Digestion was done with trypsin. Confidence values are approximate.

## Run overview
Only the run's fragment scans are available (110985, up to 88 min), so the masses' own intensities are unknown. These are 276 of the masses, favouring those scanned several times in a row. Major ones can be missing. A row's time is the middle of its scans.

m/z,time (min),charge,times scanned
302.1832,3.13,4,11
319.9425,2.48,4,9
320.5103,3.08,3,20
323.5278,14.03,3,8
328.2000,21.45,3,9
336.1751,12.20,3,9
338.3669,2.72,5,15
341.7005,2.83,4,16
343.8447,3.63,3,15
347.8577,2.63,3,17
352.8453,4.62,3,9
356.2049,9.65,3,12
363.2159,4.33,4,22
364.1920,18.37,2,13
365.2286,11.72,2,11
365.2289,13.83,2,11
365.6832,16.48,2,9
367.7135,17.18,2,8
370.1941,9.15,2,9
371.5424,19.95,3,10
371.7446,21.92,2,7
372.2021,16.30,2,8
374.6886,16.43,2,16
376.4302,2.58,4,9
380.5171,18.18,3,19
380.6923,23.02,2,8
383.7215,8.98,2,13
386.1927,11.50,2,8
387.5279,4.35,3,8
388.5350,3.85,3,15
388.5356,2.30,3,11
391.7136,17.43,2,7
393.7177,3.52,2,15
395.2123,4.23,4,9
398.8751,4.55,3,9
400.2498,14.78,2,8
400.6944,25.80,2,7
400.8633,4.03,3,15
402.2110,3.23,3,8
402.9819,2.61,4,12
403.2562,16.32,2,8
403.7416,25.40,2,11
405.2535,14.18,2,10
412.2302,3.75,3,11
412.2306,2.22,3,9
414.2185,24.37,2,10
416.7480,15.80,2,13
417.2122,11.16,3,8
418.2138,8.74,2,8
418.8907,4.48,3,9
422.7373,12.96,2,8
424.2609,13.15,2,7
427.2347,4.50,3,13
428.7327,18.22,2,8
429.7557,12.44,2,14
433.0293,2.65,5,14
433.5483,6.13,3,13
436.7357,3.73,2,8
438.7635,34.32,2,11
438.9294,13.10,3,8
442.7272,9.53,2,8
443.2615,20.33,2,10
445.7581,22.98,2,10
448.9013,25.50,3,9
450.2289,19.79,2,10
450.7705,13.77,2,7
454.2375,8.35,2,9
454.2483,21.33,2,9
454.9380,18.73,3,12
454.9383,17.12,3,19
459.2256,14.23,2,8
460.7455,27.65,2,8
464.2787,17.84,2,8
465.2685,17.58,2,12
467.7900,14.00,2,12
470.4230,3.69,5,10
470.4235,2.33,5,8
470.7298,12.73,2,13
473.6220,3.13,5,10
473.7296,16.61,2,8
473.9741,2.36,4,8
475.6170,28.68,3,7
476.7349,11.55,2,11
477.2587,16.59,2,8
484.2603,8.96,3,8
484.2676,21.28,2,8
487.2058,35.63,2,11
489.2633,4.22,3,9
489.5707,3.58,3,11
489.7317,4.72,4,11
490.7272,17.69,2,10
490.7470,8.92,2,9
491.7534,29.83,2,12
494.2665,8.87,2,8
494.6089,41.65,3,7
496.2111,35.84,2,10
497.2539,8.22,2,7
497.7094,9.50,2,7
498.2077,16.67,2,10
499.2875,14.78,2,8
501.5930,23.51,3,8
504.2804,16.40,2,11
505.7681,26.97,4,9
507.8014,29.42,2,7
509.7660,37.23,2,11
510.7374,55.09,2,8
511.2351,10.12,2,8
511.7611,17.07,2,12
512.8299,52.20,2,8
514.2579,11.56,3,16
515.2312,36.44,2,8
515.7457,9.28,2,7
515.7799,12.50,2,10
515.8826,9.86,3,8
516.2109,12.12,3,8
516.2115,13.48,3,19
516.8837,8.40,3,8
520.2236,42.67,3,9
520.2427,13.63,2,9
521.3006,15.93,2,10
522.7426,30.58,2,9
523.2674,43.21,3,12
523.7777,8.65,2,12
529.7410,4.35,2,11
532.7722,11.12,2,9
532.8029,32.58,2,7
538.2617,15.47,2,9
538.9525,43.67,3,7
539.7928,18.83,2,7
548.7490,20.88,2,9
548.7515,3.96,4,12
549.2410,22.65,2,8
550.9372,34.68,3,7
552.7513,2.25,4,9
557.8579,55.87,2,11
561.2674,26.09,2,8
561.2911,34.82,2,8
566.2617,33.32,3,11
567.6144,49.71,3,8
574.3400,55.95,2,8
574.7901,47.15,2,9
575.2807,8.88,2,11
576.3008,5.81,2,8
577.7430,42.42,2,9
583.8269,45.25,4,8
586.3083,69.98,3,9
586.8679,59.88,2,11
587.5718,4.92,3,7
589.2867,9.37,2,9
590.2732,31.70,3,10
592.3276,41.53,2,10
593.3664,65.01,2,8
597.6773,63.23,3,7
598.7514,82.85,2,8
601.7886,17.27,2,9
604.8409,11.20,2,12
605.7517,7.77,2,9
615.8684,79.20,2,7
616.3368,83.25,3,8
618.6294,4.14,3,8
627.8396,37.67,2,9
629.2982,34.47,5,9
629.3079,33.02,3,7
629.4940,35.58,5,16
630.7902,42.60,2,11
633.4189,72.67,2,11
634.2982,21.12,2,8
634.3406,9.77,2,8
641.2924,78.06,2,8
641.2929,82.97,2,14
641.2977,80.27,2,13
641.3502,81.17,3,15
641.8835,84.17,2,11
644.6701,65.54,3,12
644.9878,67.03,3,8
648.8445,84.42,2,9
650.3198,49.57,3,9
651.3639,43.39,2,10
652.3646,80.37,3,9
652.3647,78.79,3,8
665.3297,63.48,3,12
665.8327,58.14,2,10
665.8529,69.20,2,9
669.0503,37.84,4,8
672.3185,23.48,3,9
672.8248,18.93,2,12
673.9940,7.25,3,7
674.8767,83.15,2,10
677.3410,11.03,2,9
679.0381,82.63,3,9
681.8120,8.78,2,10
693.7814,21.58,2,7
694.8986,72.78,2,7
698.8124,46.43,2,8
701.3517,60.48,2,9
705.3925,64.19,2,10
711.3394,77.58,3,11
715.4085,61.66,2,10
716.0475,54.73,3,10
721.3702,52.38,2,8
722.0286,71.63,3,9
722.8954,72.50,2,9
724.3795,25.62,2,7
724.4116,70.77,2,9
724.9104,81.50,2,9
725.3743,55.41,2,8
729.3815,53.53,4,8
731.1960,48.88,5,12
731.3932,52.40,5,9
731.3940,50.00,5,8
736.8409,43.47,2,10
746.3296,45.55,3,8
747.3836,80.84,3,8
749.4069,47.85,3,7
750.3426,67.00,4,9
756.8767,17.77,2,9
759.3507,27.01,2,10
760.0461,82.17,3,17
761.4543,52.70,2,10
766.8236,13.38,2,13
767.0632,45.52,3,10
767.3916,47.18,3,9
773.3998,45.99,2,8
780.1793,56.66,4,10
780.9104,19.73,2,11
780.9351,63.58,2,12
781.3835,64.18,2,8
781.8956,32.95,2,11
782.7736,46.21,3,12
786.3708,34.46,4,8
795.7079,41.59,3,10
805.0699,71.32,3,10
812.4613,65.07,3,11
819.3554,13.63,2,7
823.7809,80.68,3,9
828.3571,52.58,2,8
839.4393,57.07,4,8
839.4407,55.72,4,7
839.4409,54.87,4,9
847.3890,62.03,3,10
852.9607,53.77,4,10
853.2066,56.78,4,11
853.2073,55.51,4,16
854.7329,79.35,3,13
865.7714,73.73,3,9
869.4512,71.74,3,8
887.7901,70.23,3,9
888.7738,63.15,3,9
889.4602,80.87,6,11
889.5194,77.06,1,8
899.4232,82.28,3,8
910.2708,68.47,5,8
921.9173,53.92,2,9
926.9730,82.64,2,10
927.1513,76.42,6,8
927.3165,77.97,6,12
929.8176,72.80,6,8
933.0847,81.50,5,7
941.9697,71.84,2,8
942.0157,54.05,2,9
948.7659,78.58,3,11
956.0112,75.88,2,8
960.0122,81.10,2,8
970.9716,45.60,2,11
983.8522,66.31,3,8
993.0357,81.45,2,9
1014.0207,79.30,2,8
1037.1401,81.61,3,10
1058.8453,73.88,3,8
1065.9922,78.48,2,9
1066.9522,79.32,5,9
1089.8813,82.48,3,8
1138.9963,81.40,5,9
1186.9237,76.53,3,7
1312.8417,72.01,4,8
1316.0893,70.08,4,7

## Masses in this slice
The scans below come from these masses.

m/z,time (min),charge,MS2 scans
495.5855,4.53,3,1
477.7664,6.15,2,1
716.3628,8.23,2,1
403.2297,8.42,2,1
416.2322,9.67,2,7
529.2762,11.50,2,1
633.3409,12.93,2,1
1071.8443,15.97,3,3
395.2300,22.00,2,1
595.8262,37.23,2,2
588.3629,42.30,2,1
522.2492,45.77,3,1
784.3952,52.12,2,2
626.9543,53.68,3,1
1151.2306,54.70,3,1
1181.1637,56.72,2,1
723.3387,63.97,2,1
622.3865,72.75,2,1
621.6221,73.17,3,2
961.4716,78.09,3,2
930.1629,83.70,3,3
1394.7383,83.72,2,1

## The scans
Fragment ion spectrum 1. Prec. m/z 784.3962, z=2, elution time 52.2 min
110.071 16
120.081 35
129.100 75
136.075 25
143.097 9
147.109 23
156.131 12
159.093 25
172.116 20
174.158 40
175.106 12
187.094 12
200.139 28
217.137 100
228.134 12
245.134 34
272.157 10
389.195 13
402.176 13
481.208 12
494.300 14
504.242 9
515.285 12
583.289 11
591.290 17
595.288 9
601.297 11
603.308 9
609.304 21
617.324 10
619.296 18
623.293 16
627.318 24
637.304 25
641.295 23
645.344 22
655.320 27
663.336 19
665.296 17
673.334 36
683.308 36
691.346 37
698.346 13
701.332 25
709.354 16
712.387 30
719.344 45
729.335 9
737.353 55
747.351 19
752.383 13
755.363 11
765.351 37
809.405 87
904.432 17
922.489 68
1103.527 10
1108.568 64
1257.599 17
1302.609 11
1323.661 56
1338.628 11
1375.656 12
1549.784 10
Peak annotations: 120.08 = immonium F | 159.09 = immonium W | 217.14 = a2+ | 245.13 = b2+ | 402.18 = internal SQW | 494.30 = y4+ | 752.38 = y6+ | 809.41 = y7+ | 922.49 = y8+ | 1108.57 = y9+ | 1323.66 = y11+
ID: MISQWLGEETFVK
Match probability: 99%
Could also be: none in contention

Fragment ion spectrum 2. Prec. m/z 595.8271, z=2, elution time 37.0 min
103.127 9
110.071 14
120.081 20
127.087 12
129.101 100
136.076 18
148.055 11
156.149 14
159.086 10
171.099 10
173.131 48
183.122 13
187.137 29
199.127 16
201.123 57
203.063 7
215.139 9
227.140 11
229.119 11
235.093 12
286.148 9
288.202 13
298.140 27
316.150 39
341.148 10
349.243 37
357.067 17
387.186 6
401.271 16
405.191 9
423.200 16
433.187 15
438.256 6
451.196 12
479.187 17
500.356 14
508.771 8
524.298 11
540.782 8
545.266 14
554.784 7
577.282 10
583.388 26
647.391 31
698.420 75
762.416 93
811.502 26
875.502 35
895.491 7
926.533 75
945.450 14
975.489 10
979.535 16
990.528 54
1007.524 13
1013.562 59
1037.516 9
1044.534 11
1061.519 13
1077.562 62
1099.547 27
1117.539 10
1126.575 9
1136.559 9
Peak annotations: 173.13 = a2+ | 201.12 = b2+ | 288.20 = y2+ | 298.14 = b3-H2O+ | 316.15 = b3+ | 438.26 = y7++ | 500.36 = y4+ | 583.39 = y5-CH4SO+ | 647.39 = y5+ | 698.42 = y6-CH4SO+ | 762.42 = y6+ | 811.50 = y7-CH4SO+ | 875.50 = y7+ | 926.53 = y8-CH4SO+ | 990.53 = y8+ | 1013.56 = y9-CH4SO+ | 1077.56 = y9+
ID: LSDIDM(ox)VIIR
Match probability: 99%
Could also be: none in contention

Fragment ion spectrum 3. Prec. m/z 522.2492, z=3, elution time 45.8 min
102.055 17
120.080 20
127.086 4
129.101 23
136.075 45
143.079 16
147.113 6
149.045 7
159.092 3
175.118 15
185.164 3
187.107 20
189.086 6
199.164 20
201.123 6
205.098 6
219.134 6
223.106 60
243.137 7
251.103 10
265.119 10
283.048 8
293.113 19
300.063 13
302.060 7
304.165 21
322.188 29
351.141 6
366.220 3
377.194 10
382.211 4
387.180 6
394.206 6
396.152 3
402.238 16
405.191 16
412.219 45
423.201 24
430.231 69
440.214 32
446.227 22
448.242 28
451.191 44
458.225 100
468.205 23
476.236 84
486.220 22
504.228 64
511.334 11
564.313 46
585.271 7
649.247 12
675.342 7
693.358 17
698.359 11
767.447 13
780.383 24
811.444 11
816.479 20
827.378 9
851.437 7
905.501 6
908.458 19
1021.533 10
Peak annotations: 102.06 = immonium E | 120.08 = immonium F | 136.08 = immonium Y | 175.12 = y1+ | 223.11 = a2+ | 251.10 = b2+ | 322.19 = y2+ | 396.15 = b3-H2O+ | 564.31 = y4+ | 675.34 = y5-H2O+ | 693.36 = y5+ | 780.38 = y6+ | 851.44 = y7+ | 908.46 = y8+ | 1021.53 = y9+
ID: SYYELGASELEFR isolated at M+1
Match probability: 99%
Could also be: none in contention

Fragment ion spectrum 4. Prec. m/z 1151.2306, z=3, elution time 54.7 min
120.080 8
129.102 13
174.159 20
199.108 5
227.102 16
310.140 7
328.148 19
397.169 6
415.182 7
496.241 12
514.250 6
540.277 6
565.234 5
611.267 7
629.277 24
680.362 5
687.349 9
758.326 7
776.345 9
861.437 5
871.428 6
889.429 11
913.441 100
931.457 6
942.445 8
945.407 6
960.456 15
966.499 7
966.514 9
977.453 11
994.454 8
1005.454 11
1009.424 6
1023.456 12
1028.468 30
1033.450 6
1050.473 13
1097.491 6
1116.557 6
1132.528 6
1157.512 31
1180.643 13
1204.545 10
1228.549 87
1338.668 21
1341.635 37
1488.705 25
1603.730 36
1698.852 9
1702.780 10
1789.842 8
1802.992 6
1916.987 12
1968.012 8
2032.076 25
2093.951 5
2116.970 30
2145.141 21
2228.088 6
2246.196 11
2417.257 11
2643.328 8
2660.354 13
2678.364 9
Peak annotations: 120.08 = immonium F | 199.11 = internal EP-CO | 227.10 = internal EP | 310.14 = internal PET-H2O | 328.15 = internal PET | 415.18 = internal PETS | 514.25 = internal PETSV | 540.28 = y4+ | 629.28 = internal PETSVD | 687.35 = y5+ | 913.44 = y7+ | 1028.47 = y8+ | 1050.47 = y18-NH3++ | 1157.51 = y9+ | 1228.55 = y10+ | 1341.64 = y11+ | 1488.71 = y12+ | 1603.73 = y13+ | 1789.84 = y15+ | 2116.97 = y18+
ID: LKAEPGFIFFIAPETSVDFIAEDPEFTTYR isolated at M+1
Match probability: 90%
Could also be: none in contention

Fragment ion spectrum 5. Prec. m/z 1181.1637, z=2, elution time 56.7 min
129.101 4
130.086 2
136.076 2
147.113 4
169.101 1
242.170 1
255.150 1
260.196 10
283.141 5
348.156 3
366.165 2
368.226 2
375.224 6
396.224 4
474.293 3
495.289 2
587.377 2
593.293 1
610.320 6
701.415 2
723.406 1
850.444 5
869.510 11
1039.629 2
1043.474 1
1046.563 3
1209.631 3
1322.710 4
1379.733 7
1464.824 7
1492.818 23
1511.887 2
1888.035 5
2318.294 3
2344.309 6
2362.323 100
Peak annotations: 129.10 = y1-H2O+ | 130.09 = y1-NH3+ | 136.08 = immonium Y | 147.11 = y1+ | 260.20 = y2+ | 283.14 = internal PAN | 348.16 = b3-H2O+ | 366.17 = b3+ | 375.22 = y3+ | 396.22 = internal LPAN | 474.29 = y4+ | 495.29 = internal PANLV | 587.38 = y5+ | 610.32 = internal PANLVD | 701.42 = y6+ | 850.44 = b7+ | 869.51 = y8+ | 1046.56 = b9+ | 1209.63 = b10+ | 1322.71 = b11+ | 1379.73 = b12+ | 1464.82 = a13+ | 1492.82 = b13+ | 1511.89 = y14+ | 1888.04 = b17+
ID: TTYISQRPVYLGLPANLVDLK
Match probability: 99%
Could also be: none in contention

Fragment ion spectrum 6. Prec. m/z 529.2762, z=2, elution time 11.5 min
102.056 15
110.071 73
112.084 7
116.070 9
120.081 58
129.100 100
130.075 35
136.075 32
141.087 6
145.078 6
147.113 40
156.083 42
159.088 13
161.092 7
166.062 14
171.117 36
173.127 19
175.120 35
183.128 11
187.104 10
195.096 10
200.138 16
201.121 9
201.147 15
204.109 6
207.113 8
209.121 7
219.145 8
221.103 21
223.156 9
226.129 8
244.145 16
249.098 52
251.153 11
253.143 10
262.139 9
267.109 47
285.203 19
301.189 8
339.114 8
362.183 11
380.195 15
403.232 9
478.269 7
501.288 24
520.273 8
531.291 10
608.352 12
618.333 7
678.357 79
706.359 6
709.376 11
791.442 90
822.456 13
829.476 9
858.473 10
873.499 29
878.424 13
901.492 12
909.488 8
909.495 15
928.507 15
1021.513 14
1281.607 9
Peak annotations: 102.06 = a1+ | 110.07 = immonium H | 120.08 = immonium F | 175.12 = y1+ | 249.10 = b2-H2O+ | 267.11 = b2+ | 362.18 = b3-H2O+ | 380.20 = b3+ | 403.23 = y3+ | 520.27 = prec-H2O++ | 531.29 = y4+ | 678.36 = y5+ | 791.44 = y6+ | 928.51 = y7+
ID: EHLFQVER
Match probability: 99%
Could also be: none in contention

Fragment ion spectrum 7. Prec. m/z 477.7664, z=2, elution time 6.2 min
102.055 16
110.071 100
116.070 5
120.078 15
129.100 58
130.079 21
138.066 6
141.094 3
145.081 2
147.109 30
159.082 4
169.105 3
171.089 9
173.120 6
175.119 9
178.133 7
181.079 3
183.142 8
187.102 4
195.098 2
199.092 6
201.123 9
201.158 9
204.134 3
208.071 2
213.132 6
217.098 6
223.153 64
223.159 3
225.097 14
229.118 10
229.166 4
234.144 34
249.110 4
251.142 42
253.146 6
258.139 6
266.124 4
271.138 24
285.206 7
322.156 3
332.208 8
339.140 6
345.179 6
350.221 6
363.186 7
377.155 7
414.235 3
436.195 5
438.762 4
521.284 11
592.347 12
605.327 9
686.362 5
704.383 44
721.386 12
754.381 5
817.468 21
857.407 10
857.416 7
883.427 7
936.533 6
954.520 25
Peak annotations: 102.06 = immonium E | 110.07 = immonium H | 223.15 = a2+ | 234.14 = y2+ | 332.21 = b3-H2O+ | 345.18 = y3-H2O+ | 350.22 = b3+ | 363.19 = y3+ | 592.35 = b5+ | 686.36 = y6-H2O+ | 704.38 = y6+ | 721.39 = b6+ | 817.47 = y7+ | 954.52 = prec+
ID: HIVELESK
Match probability: 98%
Could also be: none in contention

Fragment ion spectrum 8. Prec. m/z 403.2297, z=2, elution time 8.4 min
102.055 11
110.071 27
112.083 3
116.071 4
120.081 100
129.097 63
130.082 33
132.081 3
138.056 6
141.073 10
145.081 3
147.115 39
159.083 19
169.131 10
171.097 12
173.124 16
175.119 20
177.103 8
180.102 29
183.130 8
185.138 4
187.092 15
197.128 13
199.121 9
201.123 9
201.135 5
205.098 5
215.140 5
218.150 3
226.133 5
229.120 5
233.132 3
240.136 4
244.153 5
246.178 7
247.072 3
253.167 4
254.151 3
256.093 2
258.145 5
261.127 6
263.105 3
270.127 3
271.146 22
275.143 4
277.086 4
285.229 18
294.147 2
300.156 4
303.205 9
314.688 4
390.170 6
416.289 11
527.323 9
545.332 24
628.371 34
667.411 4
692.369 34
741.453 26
Peak annotations: 102.06 = immonium E | 147.12 = y1+ | 197.13 = b2-CH4SO+ | 233.13 = a2+ | 246.18 = y2+ | 261.13 = b2+ | 303.21 = y3+ | 390.17 = b3+ | 416.29 = y4+ | 527.32 = y5-H2O+ | 545.33 = y5+ | 628.37 = y6-CH4SO+ | 692.37 = y6+
ID: LM(ox)ELGVK
Match probability: 99%
Could also be: none in contention

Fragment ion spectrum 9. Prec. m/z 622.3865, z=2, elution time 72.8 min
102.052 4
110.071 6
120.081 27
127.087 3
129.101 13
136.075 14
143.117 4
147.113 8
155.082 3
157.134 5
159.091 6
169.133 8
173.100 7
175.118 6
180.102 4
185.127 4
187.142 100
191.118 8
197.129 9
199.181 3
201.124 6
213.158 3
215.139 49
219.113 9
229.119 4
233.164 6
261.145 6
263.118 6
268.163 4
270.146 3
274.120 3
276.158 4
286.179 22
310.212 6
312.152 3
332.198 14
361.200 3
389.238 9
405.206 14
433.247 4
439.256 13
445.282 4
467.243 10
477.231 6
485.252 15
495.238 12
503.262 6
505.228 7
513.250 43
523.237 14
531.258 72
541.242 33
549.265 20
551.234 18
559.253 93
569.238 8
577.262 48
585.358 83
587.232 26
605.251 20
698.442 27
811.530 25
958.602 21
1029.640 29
Peak annotations: 120.08 = immonium F | 129.10 = y1-H2O+ | 147.11 = y1+ | 187.14 = a2+ | 197.13 = b2-H2O+ | 215.14 = b2+ | 268.16 = b3-H2O+ | 276.16 = y2+ | 286.18 = b3+ | 310.21 = internal IPV | 332.20 = internal LAF | 389.24 = y3+ | 433.25 = b4+ | 439.26 = internal PVIE | 445.28 = internal LAFL | 585.36 = y5+ | 698.44 = y6+ | 811.53 = y7+ | 958.60 = y8+ | 1029.64 = y9+
ID: TLAFLIPVIEK
Match probability: 50%
Could also be: TLAFLIPVLEK 50%

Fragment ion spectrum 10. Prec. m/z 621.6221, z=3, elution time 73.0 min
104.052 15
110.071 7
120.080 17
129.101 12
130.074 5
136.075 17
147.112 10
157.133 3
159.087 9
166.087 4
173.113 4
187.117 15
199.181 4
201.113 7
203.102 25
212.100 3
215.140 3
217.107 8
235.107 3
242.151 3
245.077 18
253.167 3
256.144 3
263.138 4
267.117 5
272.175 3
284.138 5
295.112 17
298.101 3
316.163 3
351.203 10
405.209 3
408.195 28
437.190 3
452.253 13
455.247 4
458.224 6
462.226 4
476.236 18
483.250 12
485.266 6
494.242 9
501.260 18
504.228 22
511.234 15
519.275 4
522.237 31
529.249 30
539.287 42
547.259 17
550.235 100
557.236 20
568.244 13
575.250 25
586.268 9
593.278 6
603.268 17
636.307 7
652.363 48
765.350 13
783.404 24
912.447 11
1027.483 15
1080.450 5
Peak annotations: 104.05 = immonium M | 120.08 = immonium F | 129.10 = y1-H2O+ | 147.11 = y1+ | 267.12 = a2+ | 295.11 = b2+ | 351.20 = y3+ | 408.20 = b3+ | 452.25 = y4+ | 539.29 = y5+ | 636.31 = b5+ | 652.36 = y6+ | 765.35 = b6+ | 783.40 = y7+ | 912.45 = y8+ | 1027.48 = y9+ | 1080.45 = b9+
ID: M(ox)FILDEADEMLSTGFK
Match probability: 99%
Could also be: none in contention

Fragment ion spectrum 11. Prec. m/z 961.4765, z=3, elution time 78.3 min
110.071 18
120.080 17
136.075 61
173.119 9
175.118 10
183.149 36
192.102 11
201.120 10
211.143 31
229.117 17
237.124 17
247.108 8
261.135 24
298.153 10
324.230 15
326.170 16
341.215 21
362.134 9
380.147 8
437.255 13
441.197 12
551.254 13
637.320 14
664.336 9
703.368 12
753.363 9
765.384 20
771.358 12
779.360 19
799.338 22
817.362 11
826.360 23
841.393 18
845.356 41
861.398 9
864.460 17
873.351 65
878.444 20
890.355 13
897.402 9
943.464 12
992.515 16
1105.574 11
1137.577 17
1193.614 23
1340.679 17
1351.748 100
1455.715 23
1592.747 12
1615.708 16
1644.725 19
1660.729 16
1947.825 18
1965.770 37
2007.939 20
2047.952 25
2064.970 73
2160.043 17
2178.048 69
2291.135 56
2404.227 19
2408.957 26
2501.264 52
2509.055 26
Peak annotations: 110.07 = immonium H | 120.08 = immonium F | 136.08 = immonium Y | 175.12 = y1+ | 183.15 = internal PI-CO | 211.14 = internal PI | 237.12 = a2+ | 247.11 = b2-H2O+ | 324.23 = internal PIL | 326.17 = internal DPI | 362.13 = b3-H2O+ | 380.15 = b3+ | 703.37 = b6+ | 765.38 = y6+ | 861.40 = y14++ | 864.46 = y7+ | 1193.61 = y10+ | 1340.68 = y11+ | 1455.72 = y12+ | 1592.75 = y13+ | 2007.94 = y17+ | 2047.95 = y18-NH3+ | 2064.97 = y18+ | 2160.04 = y19-H2O+ | 2178.05 = y19+ | 2291.14 = y20+ | 2404.23 = y21+ | 2501.26 = y22+
ID: YTDPILLGTANEHDFSEIVNALYER isolated at M+2
Match probability: 99%
Could also be: none in contention

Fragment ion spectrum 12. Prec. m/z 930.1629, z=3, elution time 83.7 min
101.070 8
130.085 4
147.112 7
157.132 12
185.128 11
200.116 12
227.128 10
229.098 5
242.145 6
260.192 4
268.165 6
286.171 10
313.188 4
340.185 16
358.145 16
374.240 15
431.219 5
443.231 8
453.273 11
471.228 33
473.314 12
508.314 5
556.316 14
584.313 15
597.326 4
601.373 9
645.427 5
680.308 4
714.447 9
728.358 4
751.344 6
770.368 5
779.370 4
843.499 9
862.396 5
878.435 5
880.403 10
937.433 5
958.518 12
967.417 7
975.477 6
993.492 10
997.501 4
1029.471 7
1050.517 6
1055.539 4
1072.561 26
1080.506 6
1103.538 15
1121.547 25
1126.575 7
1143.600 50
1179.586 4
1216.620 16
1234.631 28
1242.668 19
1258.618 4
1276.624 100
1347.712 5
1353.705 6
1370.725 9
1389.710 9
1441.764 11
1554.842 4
Peak annotations: 101.07 = immonium Q | 130.09 = y1-NH3+ | 147.11 = y1+ | 157.13 = a2+ | 185.13 = b2+ | 260.19 = y2+ | 268.17 = b3-H2O+ | 286.17 = b3+ | 313.19 = internal LAQ | 374.24 = y3+ | 473.31 = y4+ | 601.37 = y5+ | 714.45 = y6+ | 843.50 = y7+ | 862.40 = b8-H2O+ | 880.40 = b8+ | 958.52 = y8+ | 975.48 = b9-H2O+ | 993.49 = b9+ | 1055.54 = y9-NH3+ | 1072.56 = y9+ | 1103.54 = b10-H2O+ | 1121.55 = b10+ | 1126.58 = y10-NH3+ | 1143.60 = y10+ | 1216.62 = b11-H2O+ | 1234.63 = b11+ | 1242.67 = y11+ | 1347.71 = b12+ | 1353.71 = y12-NH3+ | 1370.73 = y12+ | 1441.76 = y13+ | 1554.84 = y14+
ID: ALTYTSDQLQLLAQVANDELQVNIK
Match probability: 99%
Could also be: none in contention

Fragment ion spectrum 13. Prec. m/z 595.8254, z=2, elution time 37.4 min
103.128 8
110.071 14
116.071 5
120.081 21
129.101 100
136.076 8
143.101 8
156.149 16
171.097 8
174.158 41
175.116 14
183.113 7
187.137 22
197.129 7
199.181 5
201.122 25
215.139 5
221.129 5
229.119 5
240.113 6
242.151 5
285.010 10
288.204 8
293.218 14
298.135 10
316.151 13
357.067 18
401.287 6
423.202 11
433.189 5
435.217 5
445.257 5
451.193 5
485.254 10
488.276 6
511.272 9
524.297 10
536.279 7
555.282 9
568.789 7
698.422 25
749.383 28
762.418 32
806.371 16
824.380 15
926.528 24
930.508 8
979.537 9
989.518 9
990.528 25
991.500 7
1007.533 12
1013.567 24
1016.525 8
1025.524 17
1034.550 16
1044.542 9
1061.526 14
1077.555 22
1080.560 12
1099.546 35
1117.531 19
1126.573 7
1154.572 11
Same precursor as scan 2 and at about the same time. The peaks in common include scan 2's b2+, b3+, y2+, y6+, y8+ and y9+.
Peak annotations: 175.12 = y1+ | 183.11 = b2-H2O+ | 201.12 = b2+ | 288.20 = y2+ | 298.14 = b3-H2O+ | 316.15 = b3+ | 401.29 = y3+ | 698.42 = y6-CH4SO+ | 762.42 = y6+ | 926.53 = y8-CH4SO+ | 990.53 = y8+ | 1013.57 = y9-CH4SO+ | 1016.53 = b9+ | 1077.56 = y9+
ID: LSDIDM(ox)VIIR
Match probability: 99%
Could also be: none in contention

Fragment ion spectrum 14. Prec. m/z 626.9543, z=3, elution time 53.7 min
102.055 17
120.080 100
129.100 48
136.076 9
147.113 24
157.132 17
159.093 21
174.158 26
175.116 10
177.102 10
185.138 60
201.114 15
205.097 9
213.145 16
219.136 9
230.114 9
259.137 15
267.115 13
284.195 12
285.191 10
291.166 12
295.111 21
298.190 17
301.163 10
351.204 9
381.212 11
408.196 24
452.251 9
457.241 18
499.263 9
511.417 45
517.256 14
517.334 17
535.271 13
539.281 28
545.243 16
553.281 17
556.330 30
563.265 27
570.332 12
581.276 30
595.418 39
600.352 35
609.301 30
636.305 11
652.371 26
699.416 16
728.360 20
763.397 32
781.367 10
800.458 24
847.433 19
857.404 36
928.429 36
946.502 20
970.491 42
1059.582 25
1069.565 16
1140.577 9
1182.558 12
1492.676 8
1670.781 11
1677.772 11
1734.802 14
Against scan 10, the neutral mass is about 16.00 Da heavier. Recurring here: scan 10's b2+, b3+, b5+, y1+, y3+, y4+, y5+ and y6+.
Peak annotations: 102.06 = immonium E | 120.08 = immonium F | 147.11 = y1+ | 267.12 = a2+ | 295.11 = b2+ | 351.20 = y3+ | 408.20 = b3+ | 452.25 = y4+ | 539.28 = y5+ | 636.31 = b5+ | 652.37 = y6+ | 857.40 = y15-H2O++
ID: M(ox)FILDEADEM(ox)LSTGFK
Match probability: 99%
Could also be: none in contention

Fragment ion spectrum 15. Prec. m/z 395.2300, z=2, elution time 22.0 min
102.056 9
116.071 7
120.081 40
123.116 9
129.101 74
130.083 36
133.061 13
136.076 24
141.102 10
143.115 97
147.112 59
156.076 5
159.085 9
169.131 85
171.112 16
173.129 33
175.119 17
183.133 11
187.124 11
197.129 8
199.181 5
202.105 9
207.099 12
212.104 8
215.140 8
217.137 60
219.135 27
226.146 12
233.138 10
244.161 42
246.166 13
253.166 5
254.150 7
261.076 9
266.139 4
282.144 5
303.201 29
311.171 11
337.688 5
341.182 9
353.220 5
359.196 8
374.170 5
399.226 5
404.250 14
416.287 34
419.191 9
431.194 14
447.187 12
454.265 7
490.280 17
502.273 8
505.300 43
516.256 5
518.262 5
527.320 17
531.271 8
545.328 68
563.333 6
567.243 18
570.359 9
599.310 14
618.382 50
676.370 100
Compared with scan 8, this peptide measures about 16.00 Da lighter. Shared peaks include scan 8's y1+, y3+, y4+ and y5+. Moved by the same mass: that scan's b3+ to 374.17, y6+ to 676.37.
Peak annotations: 129.10 = y1-H2O+ | 147.11 = y1+ | 217.14 = a2+ | 303.20 = y3+ | 374.17 = b3+ | 416.29 = y4+ | 431.19 = internal MELG | 527.32 = y5-H2O+ | 545.33 = y5+ | 676.37 = y6+
ID: LMELGVK
Match probability: 95%
Could also be: none in contention

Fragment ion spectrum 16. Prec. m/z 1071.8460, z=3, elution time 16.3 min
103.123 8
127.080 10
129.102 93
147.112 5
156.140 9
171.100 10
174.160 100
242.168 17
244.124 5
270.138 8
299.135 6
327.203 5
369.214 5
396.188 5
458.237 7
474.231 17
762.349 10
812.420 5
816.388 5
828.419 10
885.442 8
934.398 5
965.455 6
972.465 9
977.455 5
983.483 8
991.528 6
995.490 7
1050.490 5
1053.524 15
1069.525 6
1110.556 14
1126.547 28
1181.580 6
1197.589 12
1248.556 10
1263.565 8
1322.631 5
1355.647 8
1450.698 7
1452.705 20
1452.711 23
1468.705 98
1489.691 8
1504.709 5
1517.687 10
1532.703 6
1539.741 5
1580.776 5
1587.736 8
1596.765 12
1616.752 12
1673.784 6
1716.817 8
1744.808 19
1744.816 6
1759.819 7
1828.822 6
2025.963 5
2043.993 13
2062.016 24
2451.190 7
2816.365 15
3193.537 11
Peak annotations: 299.14 = b4+ | 396.19 = b5+ | 474.23 = y4+ | 816.39 = b18++ | 828.42 = y8+ | 885.44 = y9+ | 972.47 = y10+ | 1069.53 = y11+ | 1126.55 = y12+ | 1181.58 = y26-NH3++ | 1197.59 = y13+ | 1263.57 = b14+ | 1355.65 = y15+ | 1504.71 = a17+ | 1532.70 = b17+ | 1759.82 = b20+ | 2062.02 = y23-H2O+
ID: GPSGPP(ox)GPDGNKGEP(ox)GVVGAVGTAGPSGPSGLP(ox)GER
Match probability: 35%
Could also be: none in contention

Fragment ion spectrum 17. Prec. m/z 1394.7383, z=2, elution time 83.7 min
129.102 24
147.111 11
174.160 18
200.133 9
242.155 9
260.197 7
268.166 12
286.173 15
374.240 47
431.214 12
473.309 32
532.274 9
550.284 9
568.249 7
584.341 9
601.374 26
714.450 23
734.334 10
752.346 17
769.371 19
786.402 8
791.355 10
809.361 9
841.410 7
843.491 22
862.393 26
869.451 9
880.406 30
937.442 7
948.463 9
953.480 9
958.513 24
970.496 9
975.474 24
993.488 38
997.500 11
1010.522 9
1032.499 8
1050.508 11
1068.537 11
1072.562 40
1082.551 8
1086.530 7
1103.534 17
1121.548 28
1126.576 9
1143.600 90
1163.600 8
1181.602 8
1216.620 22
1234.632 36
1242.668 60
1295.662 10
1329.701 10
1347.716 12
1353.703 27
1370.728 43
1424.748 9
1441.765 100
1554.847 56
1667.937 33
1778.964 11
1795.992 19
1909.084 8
Same neutral mass as scan 12, in a different charge state and at about the same time. Shared peaks include scan 12's y7+, y8+, y9+, y10+, y11+, y12+, y13+ and y14+.
Peak annotations: 129.10 = y1-H2O+ | 147.11 = y1+ | 260.20 = y2+ | 268.17 = b3-H2O+ | 286.17 = b3+ | 374.24 = y3+ | 473.31 = y4+ | 532.27 = b5-H2O+ | 550.28 = b5+ | 584.34 = y5-NH3+ | 714.45 = y6+ | 734.33 = b7-H2O+ | 752.35 = b7+ | 843.49 = y7+ | 862.39 = b8-H2O+ | 880.41 = b8+ | 958.51 = y8+ | 975.47 = b9-H2O+ | 993.49 = b9+ | 1072.56 = y9+ | 1103.53 = b10-H2O+ | 1121.55 = b10+ | 1126.58 = y10-NH3+ | 1143.60 = y10+ | 1216.62 = b11-H2O+ | 1234.63 = b11+ | 1242.67 = y11+ | 1329.70 = b12-H2O+ | 1347.72 = b12+ | 1353.70 = y12-NH3+ | 1370.73 = y12+ | 1424.75 = y13-NH3+ | 1441.77 = y13+ | 1554.85 = y14+ | 1667.94 = y15+ | 1778.96 = y16-NH3+ | 1795.99 = y16+ | 1909.08 = y17+
ID: ALTYTSDQLQLLAQVANDELQVNIK
Match probability: 99%
Could also be: none in contention

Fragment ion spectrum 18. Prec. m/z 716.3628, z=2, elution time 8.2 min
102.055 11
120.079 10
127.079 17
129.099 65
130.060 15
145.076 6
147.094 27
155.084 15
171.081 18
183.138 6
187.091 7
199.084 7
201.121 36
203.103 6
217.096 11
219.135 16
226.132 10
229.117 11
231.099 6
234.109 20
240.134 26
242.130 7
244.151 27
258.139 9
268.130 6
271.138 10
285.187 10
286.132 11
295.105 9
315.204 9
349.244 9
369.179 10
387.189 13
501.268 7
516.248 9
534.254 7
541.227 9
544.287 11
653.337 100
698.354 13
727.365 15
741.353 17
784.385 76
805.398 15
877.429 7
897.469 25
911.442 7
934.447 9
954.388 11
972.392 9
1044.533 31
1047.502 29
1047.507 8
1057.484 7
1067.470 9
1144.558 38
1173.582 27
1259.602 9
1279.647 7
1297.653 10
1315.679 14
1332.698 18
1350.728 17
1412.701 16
Peak annotations: 102.06 = a1+ | 240.13 = b2-H2O+ | 315.20 = y3+ | 369.18 = b3-H2O+ | 387.19 = b3+ | 501.27 = y5+ | 516.25 = b4-H2O+ | 534.25 = b4+ | 727.37 = y7+ | 784.39 = y8+ | 897.47 = y9+ | 1044.53 = y10+ | 1173.58 = y11+
ID: EKEFIGPEGEAPK isolated at M+1
Match probability: 99%
Could also be: none in contention

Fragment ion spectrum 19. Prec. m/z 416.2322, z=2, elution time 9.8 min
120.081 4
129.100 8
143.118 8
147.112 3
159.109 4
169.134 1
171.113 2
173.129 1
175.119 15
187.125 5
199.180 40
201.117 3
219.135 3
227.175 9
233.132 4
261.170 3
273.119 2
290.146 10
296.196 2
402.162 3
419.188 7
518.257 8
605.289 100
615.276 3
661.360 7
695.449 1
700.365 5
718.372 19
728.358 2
Peak annotations: 175.12 = y1+ | 199.18 = a2+ | 227.18 = b2+ | 273.12 = y2-NH3+ | 290.15 = y2+ | 296.20 = b3-H2O+ | 402.16 = y3-NH3+ | 419.19 = y3+ | 518.26 = y4+ | 605.29 = y5+ | 700.37 = y6-H2O+ | 718.37 = y6+
ID: LLSVEDR
Match probability: 99%
Could also be: none in contention

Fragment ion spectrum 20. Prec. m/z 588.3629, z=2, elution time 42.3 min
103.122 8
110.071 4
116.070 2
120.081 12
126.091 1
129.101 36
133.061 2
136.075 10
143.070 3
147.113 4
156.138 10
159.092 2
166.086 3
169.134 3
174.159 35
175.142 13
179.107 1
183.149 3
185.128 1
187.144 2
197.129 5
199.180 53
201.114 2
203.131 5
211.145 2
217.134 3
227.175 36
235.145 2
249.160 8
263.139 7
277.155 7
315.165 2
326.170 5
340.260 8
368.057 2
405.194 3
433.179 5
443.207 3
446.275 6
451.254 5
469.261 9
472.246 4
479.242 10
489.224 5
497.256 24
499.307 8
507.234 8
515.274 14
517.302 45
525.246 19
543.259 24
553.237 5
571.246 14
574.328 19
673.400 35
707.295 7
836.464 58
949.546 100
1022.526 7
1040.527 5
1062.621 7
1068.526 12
Peak annotations: 136.08 = immonium Y | 185.13 = internal IA | 199.18 = a2+ | 227.18 = b2+ | 235.15 = internal YV-CO | 249.16 = internal LY-CO | 263.14 = internal YV | 277.16 = internal LY | 315.17 = internal VQS | 340.26 = b3+ | 446.28 = y4+ | 574.33 = y5+ | 673.40 = y6+ | 836.46 = y7+ | 949.55 = y8+ | 1062.62 = y9+
ID: IILYVQSIAR
Match probability: 98%
Could also be: none in contention

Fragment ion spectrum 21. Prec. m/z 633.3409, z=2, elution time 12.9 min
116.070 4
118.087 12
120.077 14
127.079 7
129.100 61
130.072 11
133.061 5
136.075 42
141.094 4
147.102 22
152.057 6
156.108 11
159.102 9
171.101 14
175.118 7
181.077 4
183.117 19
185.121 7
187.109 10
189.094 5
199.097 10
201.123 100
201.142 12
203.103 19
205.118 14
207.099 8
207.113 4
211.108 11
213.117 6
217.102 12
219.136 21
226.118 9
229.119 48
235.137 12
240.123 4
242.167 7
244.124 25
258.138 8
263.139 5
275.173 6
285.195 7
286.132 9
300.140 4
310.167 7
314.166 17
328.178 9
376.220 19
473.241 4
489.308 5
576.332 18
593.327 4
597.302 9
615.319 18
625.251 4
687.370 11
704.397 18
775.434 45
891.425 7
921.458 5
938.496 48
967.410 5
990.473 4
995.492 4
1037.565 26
Peak annotations: 136.08 = immonium Y | 201.12 = a2+ | 211.11 = b2-H2O+ | 229.12 = b2+ | 263.14 = internal VY | 275.17 = y2+ | 376.22 = y3+ | 473.24 = b4-H2O+ | 489.31 = y4+ | 576.33 = y5+ | 687.37 = y6-NH3+ | 704.40 = y6+ | 775.43 = y7+ | 938.50 = y8+ | 1037.57 = y9+
ID: EVVYAQSITQK
Match probability: 99%
Could also be: none in contention

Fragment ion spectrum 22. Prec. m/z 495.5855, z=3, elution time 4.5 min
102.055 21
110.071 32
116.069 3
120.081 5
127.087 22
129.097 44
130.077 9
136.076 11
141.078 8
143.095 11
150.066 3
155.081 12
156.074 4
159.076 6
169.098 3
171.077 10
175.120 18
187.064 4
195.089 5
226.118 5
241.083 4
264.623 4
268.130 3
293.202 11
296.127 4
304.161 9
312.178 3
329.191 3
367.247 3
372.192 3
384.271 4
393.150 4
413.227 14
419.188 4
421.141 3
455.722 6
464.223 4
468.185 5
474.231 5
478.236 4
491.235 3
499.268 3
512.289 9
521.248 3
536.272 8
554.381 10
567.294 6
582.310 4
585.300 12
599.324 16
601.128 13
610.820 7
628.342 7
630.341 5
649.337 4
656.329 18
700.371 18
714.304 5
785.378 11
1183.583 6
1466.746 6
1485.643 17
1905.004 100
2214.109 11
Peak annotations: 102.06 = a1+ | 110.07 = immonium H | 175.12 = y1+ | 312.18 = y2+ | 413.23 = y3+ | 478.24 = b9-H2O++ | 512.29 = y4+ | 567.29 = b5-H2O+ | 582.31 = y5-NH3+ | 585.30 = b5+ | 599.32 = y5+ | 628.34 = a6+ | 656.33 = b6+ | 700.37 = y6+ | 785.38 = b7+
ID: ERPTTAETSVTHR
Match probability: 99%
Could also be: none in contention

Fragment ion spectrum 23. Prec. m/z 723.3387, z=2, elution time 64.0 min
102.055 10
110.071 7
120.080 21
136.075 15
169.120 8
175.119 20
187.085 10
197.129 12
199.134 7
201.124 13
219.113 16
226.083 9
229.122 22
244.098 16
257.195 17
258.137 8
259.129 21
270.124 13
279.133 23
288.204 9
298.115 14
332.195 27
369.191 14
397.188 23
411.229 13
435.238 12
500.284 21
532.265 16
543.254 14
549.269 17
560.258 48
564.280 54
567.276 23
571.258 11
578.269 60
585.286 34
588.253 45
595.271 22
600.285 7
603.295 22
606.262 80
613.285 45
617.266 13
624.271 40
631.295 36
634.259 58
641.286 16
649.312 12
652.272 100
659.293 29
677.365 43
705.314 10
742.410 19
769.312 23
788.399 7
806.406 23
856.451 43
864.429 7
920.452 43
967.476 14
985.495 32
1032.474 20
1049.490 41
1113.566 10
Peak annotations: 102.06 = immonium E | 175.12 = y1+ | 270.12 = a2+ | 288.20 = y2+ | 298.12 = b2+ | 369.19 = a3+ | 397.19 = b3+ | 435.24 = y3+ | 500.28 = y4-CH4SO+ | 564.28 = y4+ | 677.37 = y5+ | 742.41 = y6-CH4SO+ | 769.31 = b6+ | 788.40 = y6-H2O+ | 806.41 = y6+ | 856.45 = y7-CH4SO+ | 920.45 = y7+ | 985.50 = y8-CH4SO+ | 1032.47 = y8-NH3+ | 1049.49 = y8+
ID: (pyro)-QWVENEIEM(ox)LR
Match probability: 99%
Could also be: none in contention

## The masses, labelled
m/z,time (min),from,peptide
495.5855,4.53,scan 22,ERPTTAETSVTHR
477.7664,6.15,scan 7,HIVELESK
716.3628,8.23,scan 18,EKEFIGPEGEAPK isolated at M+1
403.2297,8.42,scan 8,LM(ox)ELGVK
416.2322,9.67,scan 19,LLSVEDR
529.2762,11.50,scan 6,EHLFQVER
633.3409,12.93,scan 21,EVVYAQSITQK
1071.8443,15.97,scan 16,GPSGPP(ox)GPDGNKGEP(ox)GVVGAVGTAGPSGPSGLP(ox)GER (only a guess)
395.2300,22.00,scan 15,LMELGVK
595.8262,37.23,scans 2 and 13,LSDIDM(ox)VIIR
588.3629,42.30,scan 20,IILYVQSIAR
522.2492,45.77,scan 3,SYYELGASELEFR isolated at M+1
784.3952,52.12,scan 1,MISQWLGEETFVK
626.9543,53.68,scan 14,M(ox)FILDEADEM(ox)LSTGFK
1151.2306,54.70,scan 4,LKAEPGFIFFIAPETSVDFIAEDPEFTTYR isolated at M+1
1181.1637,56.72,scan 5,TTYISQRPVYLGLPANLVDLK
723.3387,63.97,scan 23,(pyro)-QWVENEIEM(ox)LR
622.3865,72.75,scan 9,TLAFLIPVIEK (I or L uncertain)
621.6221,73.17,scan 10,M(ox)FILDEADEMLSTGFK
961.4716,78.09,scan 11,YTDPILLGTANEHDFSEIVNALYER isolated at M+2
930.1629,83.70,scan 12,ALTYTSDQLQLLAQVANDELQVNIK
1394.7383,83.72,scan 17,ALTYTSDQLQLLAQVANDELQVNIK